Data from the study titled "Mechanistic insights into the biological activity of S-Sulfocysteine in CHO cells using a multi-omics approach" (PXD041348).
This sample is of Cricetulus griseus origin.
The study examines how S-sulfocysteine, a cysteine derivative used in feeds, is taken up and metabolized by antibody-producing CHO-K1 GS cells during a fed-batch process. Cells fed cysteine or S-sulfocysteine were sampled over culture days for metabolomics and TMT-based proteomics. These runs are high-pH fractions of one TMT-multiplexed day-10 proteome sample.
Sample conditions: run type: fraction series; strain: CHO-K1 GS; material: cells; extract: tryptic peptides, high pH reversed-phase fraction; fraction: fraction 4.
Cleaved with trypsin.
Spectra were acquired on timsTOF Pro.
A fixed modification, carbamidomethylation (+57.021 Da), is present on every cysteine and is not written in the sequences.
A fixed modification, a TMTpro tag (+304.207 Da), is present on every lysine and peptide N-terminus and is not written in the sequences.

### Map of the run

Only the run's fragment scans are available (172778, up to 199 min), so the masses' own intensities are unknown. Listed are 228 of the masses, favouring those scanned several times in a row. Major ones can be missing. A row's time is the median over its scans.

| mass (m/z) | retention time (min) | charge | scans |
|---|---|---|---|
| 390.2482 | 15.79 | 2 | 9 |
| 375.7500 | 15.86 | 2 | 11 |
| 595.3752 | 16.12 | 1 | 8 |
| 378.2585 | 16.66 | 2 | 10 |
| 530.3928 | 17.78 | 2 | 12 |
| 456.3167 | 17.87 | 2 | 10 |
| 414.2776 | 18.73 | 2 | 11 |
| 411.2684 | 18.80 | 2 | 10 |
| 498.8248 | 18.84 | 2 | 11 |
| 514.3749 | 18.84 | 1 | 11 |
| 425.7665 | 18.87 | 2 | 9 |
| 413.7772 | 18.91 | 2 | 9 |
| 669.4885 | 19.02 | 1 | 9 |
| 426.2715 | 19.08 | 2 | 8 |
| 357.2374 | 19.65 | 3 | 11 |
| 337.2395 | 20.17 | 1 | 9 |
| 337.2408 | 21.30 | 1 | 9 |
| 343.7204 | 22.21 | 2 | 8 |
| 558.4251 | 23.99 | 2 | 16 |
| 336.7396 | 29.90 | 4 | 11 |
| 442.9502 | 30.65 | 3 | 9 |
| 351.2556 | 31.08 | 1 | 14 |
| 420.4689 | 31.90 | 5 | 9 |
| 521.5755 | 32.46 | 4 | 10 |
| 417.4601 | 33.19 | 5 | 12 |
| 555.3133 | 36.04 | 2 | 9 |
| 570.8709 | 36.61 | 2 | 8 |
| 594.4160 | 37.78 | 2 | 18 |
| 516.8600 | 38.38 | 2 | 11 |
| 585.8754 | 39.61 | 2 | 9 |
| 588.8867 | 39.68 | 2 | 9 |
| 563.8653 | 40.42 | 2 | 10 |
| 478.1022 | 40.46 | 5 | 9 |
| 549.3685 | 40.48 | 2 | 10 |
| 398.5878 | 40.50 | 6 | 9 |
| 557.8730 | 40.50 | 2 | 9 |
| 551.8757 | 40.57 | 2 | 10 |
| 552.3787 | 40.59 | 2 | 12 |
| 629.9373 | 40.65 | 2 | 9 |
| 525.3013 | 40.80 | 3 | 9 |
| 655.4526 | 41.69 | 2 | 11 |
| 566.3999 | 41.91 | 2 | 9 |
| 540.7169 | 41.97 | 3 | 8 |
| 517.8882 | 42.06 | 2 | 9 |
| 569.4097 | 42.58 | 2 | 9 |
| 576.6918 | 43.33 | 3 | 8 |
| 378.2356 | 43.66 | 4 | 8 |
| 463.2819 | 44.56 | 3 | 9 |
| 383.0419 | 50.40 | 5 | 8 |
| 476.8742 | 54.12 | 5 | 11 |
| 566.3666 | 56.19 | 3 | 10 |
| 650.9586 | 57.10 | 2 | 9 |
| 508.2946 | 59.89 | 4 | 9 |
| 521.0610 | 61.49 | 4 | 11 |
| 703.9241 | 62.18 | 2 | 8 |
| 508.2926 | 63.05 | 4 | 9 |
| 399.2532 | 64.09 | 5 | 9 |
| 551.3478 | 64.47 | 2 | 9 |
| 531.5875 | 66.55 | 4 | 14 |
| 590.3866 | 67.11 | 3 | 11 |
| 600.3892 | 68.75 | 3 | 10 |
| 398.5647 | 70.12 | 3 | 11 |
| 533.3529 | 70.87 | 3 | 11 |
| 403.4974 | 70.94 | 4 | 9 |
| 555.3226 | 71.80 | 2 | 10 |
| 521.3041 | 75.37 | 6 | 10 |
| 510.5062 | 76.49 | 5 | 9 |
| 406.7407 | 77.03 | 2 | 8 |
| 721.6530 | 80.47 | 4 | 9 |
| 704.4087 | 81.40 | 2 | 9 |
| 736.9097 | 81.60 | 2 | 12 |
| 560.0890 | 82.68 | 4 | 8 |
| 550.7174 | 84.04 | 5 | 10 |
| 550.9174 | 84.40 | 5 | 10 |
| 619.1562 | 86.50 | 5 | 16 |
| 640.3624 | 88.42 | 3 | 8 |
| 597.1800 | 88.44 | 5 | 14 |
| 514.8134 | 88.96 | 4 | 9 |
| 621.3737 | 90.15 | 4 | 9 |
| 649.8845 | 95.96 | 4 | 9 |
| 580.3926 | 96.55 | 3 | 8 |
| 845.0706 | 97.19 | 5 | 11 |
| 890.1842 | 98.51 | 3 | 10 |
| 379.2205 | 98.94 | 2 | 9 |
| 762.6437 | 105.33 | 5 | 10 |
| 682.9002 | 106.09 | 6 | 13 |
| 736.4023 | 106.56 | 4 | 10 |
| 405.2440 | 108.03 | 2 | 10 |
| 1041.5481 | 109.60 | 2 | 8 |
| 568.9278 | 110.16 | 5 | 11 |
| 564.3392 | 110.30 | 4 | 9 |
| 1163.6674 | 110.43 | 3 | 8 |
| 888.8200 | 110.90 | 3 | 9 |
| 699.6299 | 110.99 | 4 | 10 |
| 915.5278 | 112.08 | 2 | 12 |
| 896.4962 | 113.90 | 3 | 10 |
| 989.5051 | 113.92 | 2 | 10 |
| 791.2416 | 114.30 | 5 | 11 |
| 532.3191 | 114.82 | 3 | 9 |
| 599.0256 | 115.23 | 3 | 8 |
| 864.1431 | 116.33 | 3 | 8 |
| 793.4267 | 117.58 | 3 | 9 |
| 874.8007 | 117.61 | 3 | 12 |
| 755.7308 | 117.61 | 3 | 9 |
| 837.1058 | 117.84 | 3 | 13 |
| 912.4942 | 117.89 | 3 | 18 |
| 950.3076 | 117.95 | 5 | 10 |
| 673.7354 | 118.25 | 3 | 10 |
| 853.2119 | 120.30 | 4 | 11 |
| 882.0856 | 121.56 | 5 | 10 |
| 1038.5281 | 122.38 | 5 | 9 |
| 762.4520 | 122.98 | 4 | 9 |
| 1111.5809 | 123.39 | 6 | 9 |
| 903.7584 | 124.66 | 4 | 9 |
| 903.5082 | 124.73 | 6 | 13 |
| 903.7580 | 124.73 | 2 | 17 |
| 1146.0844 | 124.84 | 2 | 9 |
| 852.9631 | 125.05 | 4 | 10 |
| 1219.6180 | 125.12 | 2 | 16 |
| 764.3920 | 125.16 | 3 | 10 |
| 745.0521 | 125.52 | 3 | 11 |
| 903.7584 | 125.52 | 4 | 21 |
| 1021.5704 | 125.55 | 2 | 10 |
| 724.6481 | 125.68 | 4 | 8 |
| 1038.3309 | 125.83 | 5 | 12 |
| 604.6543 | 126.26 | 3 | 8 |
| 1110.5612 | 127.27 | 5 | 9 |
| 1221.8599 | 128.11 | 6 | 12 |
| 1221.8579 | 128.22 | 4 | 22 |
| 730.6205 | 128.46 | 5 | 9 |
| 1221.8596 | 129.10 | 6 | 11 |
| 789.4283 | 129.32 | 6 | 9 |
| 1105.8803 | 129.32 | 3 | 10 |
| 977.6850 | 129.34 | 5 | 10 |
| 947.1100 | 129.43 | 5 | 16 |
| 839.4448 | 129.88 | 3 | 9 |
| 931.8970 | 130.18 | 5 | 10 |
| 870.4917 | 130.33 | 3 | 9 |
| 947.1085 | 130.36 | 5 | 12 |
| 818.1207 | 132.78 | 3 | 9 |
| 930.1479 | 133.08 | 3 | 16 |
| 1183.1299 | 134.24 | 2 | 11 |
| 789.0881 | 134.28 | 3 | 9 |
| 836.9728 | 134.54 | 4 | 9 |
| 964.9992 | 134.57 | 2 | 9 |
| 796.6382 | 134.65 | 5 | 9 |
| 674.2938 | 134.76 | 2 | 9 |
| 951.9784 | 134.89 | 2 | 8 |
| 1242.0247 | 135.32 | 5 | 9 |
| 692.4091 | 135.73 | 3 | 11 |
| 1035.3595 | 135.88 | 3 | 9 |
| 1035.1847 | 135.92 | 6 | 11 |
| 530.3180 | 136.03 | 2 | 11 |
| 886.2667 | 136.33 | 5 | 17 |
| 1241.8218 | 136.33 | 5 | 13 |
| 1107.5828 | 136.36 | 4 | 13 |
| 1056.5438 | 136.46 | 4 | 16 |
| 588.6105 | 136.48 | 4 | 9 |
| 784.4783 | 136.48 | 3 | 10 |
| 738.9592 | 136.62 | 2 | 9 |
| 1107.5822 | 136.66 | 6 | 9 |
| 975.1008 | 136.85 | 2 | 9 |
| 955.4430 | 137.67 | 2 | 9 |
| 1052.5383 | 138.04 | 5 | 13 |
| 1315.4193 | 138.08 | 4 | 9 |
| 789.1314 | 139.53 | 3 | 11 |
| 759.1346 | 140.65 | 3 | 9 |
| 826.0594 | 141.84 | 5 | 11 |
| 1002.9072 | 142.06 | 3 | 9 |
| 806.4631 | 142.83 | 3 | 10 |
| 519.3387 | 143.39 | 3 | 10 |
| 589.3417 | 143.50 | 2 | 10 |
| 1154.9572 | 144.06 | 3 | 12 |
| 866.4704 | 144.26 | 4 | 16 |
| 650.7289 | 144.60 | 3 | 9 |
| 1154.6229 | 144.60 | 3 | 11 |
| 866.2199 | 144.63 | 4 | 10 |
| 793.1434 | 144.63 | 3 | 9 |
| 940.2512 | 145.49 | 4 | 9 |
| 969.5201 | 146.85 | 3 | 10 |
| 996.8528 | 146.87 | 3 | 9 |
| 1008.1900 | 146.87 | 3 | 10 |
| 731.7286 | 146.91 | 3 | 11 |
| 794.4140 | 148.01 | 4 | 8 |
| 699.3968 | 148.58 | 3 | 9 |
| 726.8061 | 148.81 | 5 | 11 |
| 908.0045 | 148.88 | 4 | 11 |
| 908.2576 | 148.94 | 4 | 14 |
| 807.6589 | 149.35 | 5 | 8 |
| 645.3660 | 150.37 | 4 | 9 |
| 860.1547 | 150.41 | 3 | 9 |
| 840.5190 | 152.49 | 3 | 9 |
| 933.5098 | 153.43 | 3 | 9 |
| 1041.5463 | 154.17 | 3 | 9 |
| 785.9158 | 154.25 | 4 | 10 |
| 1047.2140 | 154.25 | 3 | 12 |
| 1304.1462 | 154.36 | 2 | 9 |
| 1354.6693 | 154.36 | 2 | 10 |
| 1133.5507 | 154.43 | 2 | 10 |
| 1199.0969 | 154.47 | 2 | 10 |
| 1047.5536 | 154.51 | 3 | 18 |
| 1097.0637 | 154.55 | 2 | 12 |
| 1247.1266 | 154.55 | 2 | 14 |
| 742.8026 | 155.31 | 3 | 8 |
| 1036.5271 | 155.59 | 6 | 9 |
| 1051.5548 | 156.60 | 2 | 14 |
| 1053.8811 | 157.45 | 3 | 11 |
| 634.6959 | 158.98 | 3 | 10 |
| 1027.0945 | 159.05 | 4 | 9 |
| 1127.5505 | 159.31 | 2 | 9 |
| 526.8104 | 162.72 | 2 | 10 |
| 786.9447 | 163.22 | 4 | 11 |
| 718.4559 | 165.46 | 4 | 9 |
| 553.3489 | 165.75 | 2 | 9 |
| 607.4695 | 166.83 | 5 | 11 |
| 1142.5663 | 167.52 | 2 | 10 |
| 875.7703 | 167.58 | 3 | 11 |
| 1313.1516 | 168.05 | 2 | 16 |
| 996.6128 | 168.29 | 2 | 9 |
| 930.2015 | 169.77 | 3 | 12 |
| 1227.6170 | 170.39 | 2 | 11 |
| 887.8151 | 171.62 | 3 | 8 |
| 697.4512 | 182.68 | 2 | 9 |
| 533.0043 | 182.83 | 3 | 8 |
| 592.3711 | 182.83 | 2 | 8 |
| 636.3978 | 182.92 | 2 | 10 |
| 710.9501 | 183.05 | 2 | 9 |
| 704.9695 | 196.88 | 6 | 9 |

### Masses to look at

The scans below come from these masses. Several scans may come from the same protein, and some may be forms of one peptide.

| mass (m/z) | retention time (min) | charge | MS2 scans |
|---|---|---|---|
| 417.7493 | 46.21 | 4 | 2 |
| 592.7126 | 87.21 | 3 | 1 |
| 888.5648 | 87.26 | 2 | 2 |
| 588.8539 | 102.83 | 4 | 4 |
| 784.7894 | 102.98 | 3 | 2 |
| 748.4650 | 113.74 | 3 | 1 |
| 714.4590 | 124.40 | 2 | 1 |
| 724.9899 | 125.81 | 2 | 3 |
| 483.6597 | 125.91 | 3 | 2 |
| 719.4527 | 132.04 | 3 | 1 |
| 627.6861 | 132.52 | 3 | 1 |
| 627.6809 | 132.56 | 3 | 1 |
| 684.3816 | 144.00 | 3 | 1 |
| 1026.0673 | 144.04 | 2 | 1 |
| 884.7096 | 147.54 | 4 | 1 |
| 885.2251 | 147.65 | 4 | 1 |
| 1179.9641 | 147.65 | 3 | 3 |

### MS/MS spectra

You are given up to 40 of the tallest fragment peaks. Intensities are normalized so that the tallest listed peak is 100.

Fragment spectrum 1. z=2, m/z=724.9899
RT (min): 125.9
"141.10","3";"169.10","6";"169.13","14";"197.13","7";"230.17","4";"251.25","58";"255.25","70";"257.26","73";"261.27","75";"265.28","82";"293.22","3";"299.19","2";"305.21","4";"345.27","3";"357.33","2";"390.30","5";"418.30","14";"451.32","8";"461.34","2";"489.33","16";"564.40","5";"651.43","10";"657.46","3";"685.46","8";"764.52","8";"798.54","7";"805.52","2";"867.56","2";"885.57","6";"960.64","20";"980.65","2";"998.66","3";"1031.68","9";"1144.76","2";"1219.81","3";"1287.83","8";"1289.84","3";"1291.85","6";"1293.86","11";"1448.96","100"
Matches:
1. LAPVLSIK [firm]
Identified fragments: p 1448.96; y6 960.64; b2 489.33; b1 418.30; y3 651.43; y7 1031.68; y4 764.52; y1 451.32; b4 685.46; b5 798.54; b6 885.57; y2 564.40; a1 390.30; tag ion 305.21; b7 998.66; a4 657.46; b6-H2O 867.56; a2 461.34; b7-H2O 980.65

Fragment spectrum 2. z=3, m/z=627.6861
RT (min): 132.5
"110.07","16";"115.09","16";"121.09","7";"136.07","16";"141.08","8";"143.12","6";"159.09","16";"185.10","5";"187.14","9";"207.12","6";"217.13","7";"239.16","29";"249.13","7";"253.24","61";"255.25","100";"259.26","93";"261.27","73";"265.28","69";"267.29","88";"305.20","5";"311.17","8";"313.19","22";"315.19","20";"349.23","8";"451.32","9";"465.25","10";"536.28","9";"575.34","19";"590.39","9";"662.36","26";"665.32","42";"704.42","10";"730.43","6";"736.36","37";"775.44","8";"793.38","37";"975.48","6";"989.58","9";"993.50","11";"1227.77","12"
Matches:
1. CAEAGVTLISPFVGR [good]
Identified fragments: b3 665.32; b4 736.36; b5 793.38; y6 662.36; y5 575.34; b7 993.50; b1 465.25; y9 989.58; b2 536.28; y7 775.44; b7-H2O 975.48

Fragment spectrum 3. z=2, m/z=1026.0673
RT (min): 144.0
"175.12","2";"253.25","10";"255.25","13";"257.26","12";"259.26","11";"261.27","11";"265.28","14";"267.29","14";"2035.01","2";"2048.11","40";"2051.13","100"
Matches:
1. VACAEAGVTLISPFVGR [tentative]
Identified fragments: p 2051.13; y1 175.12

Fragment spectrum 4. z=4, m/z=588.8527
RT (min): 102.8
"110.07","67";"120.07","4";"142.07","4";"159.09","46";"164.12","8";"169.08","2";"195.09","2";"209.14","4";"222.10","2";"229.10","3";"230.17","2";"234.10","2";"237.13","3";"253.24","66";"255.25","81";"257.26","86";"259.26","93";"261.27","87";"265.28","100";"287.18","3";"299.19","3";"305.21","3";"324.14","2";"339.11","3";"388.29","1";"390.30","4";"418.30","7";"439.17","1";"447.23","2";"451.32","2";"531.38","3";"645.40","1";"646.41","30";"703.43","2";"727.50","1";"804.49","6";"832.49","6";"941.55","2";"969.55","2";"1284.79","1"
Matches:
1. ILDWHVANTDKK [firm]
Identified fragments: imm(H) 110.07; imm(W) 159.09; b3 646.41; b1 418.30; b4 832.49; a4 804.49; a1 390.30; b2 531.38; tag ion 305.21; y1 451.32; a5 941.55; b5 969.55; int DWH 439.17

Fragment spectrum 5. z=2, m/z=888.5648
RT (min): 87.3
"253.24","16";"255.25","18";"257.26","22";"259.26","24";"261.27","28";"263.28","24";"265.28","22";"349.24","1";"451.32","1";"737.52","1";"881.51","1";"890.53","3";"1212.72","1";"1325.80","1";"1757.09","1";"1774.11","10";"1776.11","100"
Matches:
1. KM(ox)VAASIK [tentative]
2. KFAADAIK [speculative]
Identified fragments (top candidate): p 1776.11; b7 1325.80; y1 451.32; b1 737.52; b6 1212.72

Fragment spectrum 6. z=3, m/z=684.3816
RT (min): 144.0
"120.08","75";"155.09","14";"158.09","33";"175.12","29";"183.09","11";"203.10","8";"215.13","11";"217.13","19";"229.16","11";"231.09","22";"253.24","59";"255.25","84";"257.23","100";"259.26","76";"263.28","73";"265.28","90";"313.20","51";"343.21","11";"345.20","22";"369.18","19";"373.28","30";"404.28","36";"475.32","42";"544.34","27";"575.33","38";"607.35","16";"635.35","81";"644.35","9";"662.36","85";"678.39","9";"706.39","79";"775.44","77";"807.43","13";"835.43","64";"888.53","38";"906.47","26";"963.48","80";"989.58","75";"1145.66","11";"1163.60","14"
Relative to scan 2, this peptide measures about 170.09 Da heavier. Shared peaks include that scan's y5, y6, y7 and y9. Shifted by that mass: that scan's b1 to 635.35 (b3 here), b3 to 835.43 (b5 here), b4 to 906.47 (b6 here), b5 to 963.48 (b7 here), b7 to 1163.60 (b9 here).
Matches:
1. VACAEAGVTLISPFVGR [firm]
Identified fragments: y6 662.36; b3 635.35; b7 963.48; b4 706.39; y7 775.44; y9 989.58; imm(F) 120.08; b5 835.43; y3-H2O 313.20; b2 475.32; y5 575.33; y8 888.53; b1 404.28; y1-NH3 158.09; y1 175.12; b6 906.47; a3 607.35; b9 1163.60; a5 807.43; y11 1145.66; a4 678.39; y6-H2O 644.35

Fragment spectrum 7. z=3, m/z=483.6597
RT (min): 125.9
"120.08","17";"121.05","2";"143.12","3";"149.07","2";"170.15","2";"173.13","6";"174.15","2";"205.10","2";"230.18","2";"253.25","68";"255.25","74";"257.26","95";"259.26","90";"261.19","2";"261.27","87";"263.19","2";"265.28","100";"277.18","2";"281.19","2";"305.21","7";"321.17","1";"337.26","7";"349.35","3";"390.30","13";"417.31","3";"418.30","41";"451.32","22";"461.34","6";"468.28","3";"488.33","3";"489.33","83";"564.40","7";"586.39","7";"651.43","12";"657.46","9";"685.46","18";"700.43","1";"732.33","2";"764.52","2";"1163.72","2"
Same neutral mass as scan 1, in a different charge state and at about the same time. Shared peaks include scan 1's b1, b2, b4, y1, y2, y3 and y4.
Matches:
1. LAPVLSIK [firm]
Identified fragments: b2 489.33; b1 418.30; y1 451.32; b4 685.46; a1 390.30; y3 651.43; a4 657.46; tag ion 305.21; y2 564.40; b3 586.39; a2 461.34; y4 764.52

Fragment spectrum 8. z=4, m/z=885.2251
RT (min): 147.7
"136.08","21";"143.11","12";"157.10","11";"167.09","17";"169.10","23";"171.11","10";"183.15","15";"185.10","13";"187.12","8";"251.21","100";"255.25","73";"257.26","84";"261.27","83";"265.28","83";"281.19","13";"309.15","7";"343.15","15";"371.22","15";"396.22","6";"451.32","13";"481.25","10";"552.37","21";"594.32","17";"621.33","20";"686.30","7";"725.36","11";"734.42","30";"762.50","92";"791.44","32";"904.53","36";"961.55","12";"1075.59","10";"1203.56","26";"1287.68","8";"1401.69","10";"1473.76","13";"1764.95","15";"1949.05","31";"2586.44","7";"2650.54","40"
Matches:
1. MGQLGLGNQTDAVPSPAQIMYNGQPITK [good]
Identified fragments: y4 762.50; b6 904.53; b5 791.44; y15 1949.05; b4 734.42; y2 552.37; imm(Y) 136.08; b3 621.33; int PSPAQI 594.32; y13 1764.95; y1 451.32; b7 961.55; b8 1075.59; b11-H2O 1401.69; b10-NH3 1287.68; int GQPI 396.22

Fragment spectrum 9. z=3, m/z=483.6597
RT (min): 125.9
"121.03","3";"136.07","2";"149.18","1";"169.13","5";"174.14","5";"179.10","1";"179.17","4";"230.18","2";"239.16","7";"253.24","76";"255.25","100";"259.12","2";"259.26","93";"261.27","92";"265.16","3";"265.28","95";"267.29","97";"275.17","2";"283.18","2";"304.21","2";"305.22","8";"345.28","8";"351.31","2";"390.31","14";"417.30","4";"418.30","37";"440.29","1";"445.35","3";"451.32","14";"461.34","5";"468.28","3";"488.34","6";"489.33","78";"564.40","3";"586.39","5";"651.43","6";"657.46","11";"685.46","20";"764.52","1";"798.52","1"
Same precursor as scan 7 and at about the same time. Recurring here: that scan's b1, b2, b3, b4, y1, y2, y3 and y4.
Matches:
1. LAPVLSIK [firm]
Identified fragments: b2 489.33; b1 418.30; b4 685.46; a1 390.31; y1 451.32; a4 657.46; tag ion 305.22; y3 651.43; a2 461.34; b3 586.39; y2 564.40; y4 764.52

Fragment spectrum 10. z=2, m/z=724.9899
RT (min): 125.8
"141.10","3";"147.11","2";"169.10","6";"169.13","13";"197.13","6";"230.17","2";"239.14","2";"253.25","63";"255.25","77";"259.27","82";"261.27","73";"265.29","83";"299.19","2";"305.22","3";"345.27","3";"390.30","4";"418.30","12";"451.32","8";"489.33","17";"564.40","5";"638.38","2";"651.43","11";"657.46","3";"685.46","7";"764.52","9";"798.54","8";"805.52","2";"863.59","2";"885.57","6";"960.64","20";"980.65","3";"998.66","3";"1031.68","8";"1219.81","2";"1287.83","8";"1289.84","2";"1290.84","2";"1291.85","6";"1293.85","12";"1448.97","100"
Same precursor as scan 1 and at about the same time. Shared peaks include scan 1's b6, b7, y1, y2, y3, y4, y6 and y7.
Matches:
1. LAPVLSIK [firm]
Identified fragments: p 1448.97; y6 960.64; b2 489.33; b1 418.30; y3 651.43; y4 764.52; b5 798.54; y7 1031.68; y1 451.32; b4 685.46; b6 885.57; y2 564.40; a1 390.30; tag ion 305.22; a4 657.46; b7 998.66; b7-H2O 980.65; y5 863.59

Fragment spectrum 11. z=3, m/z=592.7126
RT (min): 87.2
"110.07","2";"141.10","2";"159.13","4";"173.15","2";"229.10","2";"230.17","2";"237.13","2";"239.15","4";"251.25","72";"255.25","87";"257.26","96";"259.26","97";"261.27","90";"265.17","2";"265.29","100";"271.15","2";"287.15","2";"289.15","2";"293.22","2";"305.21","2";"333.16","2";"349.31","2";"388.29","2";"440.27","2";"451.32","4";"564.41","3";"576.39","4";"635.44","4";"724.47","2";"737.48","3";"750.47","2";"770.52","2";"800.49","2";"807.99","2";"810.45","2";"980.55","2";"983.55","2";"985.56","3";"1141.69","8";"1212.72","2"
Matches:
1. KFAADAIK [good]
Identified fragments: b5 1141.69; y1 451.32; y3 635.44; y2 564.41; b6 1212.72; y4 750.47; tag ion 305.21

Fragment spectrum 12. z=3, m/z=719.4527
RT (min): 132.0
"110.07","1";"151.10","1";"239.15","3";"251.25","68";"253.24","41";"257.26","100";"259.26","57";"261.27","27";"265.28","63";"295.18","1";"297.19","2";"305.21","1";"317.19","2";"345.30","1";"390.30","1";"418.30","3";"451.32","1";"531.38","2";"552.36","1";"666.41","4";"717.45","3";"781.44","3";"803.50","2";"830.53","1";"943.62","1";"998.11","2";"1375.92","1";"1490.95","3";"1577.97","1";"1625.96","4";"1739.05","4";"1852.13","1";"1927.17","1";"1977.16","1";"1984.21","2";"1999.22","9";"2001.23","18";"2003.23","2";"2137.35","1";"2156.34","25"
Matches:
1. LLGELLKDNTK [good]
Identified fragments: p 2156.34; y10 1739.05; y3 666.41; y9 1625.96; b8 1490.95; b4 717.45; y4 781.44; b1 418.30; b2 531.38; y2 552.36; b7 1375.92; tag ion 305.21; b5 830.53; a1 390.30; b6 943.62; y1 451.32

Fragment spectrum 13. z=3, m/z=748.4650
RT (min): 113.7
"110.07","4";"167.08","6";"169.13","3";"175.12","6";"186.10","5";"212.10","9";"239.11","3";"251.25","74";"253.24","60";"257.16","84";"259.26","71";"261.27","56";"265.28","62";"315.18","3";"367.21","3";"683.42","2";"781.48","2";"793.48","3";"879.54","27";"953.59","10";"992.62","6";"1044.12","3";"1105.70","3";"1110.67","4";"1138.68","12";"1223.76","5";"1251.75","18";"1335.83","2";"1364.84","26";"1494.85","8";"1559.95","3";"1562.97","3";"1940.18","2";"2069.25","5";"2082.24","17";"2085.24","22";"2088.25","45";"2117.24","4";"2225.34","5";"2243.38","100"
Matches:
1. TKDGQILPVPNVVVR [good]
Identified fragments: p 2243.38; y2-NH3 257.16; y8 879.54; b7 1364.84; b6 1251.75; b5 1138.68; b3 953.59; y1 175.12; y9 992.62; b14 2069.25; a6 1223.76; a5 1110.67; y10 1105.70; y6 683.42

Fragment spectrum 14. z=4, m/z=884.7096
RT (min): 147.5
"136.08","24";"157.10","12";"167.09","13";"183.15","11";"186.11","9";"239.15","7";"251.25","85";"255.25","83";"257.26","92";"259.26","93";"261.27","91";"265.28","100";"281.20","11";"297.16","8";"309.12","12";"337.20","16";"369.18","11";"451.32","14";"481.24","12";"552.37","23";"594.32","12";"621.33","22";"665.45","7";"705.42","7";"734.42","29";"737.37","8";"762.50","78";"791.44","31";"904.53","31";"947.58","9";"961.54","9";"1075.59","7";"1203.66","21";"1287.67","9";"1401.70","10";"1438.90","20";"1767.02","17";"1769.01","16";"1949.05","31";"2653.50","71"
Matches:
1. MGQLGLGNQT(-h2o)DAVPSPAQIM(ox)YNGQPITK [speculative]
2. MGQLGLGNQTD(-h2o)AVPSPAQIM(ox)YNGQPITK [speculative]
Identified fragments (top candidate): y4 762.50; b6 904.53; b5 791.44; b4 734.42; imm(Y) 136.08; y2 552.37; b3 621.33; b9 1203.66; y1 451.32; int PSPAQI 594.32; int PSPAQ 481.24; b11 1401.70; y6 947.58; b7 961.54; int PAQ 297.16; y3 665.45; b8 1075.59

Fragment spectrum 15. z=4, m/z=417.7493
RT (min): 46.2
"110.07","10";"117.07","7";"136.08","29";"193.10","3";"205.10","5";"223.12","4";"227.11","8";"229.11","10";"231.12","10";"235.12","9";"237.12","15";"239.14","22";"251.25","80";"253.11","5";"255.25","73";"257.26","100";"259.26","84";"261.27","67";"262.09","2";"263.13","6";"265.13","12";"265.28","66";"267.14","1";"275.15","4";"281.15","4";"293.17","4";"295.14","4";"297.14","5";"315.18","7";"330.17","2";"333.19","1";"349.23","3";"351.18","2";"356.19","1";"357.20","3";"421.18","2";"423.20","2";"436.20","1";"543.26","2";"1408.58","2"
Matches: unassigned

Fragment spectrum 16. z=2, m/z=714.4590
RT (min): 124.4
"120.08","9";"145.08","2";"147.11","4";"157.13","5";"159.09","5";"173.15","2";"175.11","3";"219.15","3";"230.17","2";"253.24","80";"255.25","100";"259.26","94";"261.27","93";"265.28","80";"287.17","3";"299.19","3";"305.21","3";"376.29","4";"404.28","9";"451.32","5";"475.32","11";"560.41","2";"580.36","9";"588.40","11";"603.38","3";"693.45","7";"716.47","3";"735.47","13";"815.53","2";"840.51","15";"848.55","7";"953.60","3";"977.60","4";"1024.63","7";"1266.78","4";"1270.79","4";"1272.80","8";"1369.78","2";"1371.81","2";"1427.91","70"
Matches:
1. VAIFIEK [firm]
Identified fragments: p 1427.91; y4 840.51; b4 735.47; b3 588.40; b2 475.32; imm(F) 120.08; y2 580.36; b1 404.28; y3 693.45; b5 848.55; y6 1024.63; y1 451.32; b6 977.60; a1 376.29; y5 953.60; tag ion 305.21; a3 560.41

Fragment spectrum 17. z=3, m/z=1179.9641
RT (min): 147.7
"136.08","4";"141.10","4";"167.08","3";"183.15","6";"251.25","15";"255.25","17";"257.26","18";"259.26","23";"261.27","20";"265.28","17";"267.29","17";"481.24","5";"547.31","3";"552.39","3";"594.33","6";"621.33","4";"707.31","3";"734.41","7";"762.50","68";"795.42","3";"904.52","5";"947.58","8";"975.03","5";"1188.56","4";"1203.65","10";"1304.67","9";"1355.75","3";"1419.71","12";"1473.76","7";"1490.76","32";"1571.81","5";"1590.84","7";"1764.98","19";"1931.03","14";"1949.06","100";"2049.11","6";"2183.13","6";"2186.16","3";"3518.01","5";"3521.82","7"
The same neutral mass as scan 8, at another charge and at about the same time. The peaks in common include that scan's b3, b4, b6, y4, y13 and y15.
Matches:
1. MGQLGLGNQTDAVPSPAQIMYNGQPITK [good]
Identified fragments: y15 1949.06; y4 762.50; b12 1490.76; y13 1764.98; y15-H2O 1931.03; b11 1419.71; b9 1203.65; b10 1304.67; y6 947.58; b4 734.41; b12-NH3 1473.76; int PSPAQI 594.33; b19 2183.13; b13-H2O 1571.81; b6 904.52; y15++ 975.03; imm(Y) 136.08; b3 621.33; y9 1355.75

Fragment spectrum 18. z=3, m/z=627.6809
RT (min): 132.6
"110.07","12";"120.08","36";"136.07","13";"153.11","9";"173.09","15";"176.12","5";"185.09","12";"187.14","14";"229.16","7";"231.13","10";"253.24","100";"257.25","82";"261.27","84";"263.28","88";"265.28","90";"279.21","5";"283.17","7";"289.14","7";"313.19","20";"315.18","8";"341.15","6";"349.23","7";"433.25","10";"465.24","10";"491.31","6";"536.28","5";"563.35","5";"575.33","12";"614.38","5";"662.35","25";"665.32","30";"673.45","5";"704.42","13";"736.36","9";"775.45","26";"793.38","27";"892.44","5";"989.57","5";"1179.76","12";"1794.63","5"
Same precursor as scan 2 and at about the same time. The peaks in common include scan 2's b2, b3, b4, b5, y5, y6, y7 and y9.
Matches:
1. CAEAGVTLISPFVGR [firm]
Identified fragments: imm(F) 120.08; b3 665.32; b5 793.38; y7 775.45; y6 662.35; y5 575.33; y4-NH3++ 231.13; b1 465.24; b4 736.36; b2 536.28; b6 892.44; y9 989.57

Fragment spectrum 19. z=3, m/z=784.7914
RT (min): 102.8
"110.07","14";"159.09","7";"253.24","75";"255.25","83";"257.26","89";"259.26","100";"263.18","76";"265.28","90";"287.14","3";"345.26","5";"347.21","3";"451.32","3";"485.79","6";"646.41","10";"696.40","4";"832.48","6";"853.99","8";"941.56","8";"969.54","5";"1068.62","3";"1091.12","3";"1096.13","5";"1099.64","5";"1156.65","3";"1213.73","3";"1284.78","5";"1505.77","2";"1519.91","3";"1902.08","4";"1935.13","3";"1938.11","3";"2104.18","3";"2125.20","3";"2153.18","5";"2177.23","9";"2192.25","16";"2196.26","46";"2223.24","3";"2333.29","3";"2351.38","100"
Same neutral mass as scan 4, in a different charge state and at about the same time. Recurring here: that scan's b3, b4, b5 and y1.
Matches:
1. ILDWHVANTDKK [good]
Identified fragments: imm(H) 110.07; b3 646.41; y9++ 853.99; imm(W) 159.09; b4 832.48; y6 1284.78; b5 969.54; b11 1902.08; y11 1935.13; y5 1213.73; b6 1068.62; y1 451.32

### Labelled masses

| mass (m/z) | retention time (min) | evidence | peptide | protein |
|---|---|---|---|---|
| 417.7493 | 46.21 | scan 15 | no label | - |
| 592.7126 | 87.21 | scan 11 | KFAADAIK | TALDO1 |
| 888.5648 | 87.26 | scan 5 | KM(ox)VAASIK (only a guess) | - |
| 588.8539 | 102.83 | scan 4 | ILDWHVANTDKK | TALDO1 |
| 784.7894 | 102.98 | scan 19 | ILDWHVANTDKK | TALDO1 |
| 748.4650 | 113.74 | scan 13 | TKDGQILPVPNVVVR | Rcc2 |
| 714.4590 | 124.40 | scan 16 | VAIFIEK | Rcc2 |
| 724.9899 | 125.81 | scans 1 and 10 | LAPVLSIK | TALDO1 |
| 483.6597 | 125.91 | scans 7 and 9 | LAPVLSIK | TALDO1 |
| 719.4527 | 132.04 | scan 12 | LLGELLKDNTK | TALDO1 |
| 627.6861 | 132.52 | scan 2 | CAEAGVTLISPFVGR | TALDO1 |
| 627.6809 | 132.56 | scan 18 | CAEAGVTLISPFVGR | TALDO1 |
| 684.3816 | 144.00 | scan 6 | VACAEAGVTLISPFVGR | TALDO1 |
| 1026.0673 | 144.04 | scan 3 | VACAEAGVTLISPFVGR (uncertain) | TALDO1, if the peptide is right |
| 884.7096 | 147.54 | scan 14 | MGQLGLGNQT(-h2o)DAVPSPAQIM(ox)YNGQPITK (only a guess) | Rcc2, if the peptide is right |
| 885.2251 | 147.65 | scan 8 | MGQLGLGNQTDAVPSPAQIMYNGQPITK | Rcc2 |
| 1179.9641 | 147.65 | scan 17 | MGQLGLGNQTDAVPSPAQIMYNGQPITK | Rcc2 |

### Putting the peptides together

- Scans 1, 2, 4, 6, 7, 9, 10, 11, 12, 18 and 19: 6 peptides of Transaldolase (TALDO1, Q8VI73). These scans cover residues 176-204, 259-277 and 314-321 of its 337 residues. Scan 3 may belong here too.
- Scans 8, 13, 16 and 17: 3 peptides of Protein RCC2 (Rcc2, A0A3L7I8Y1). These scans cover residues 229-256 and 310-331 of its 520 residues. Scan 14 may belong here too.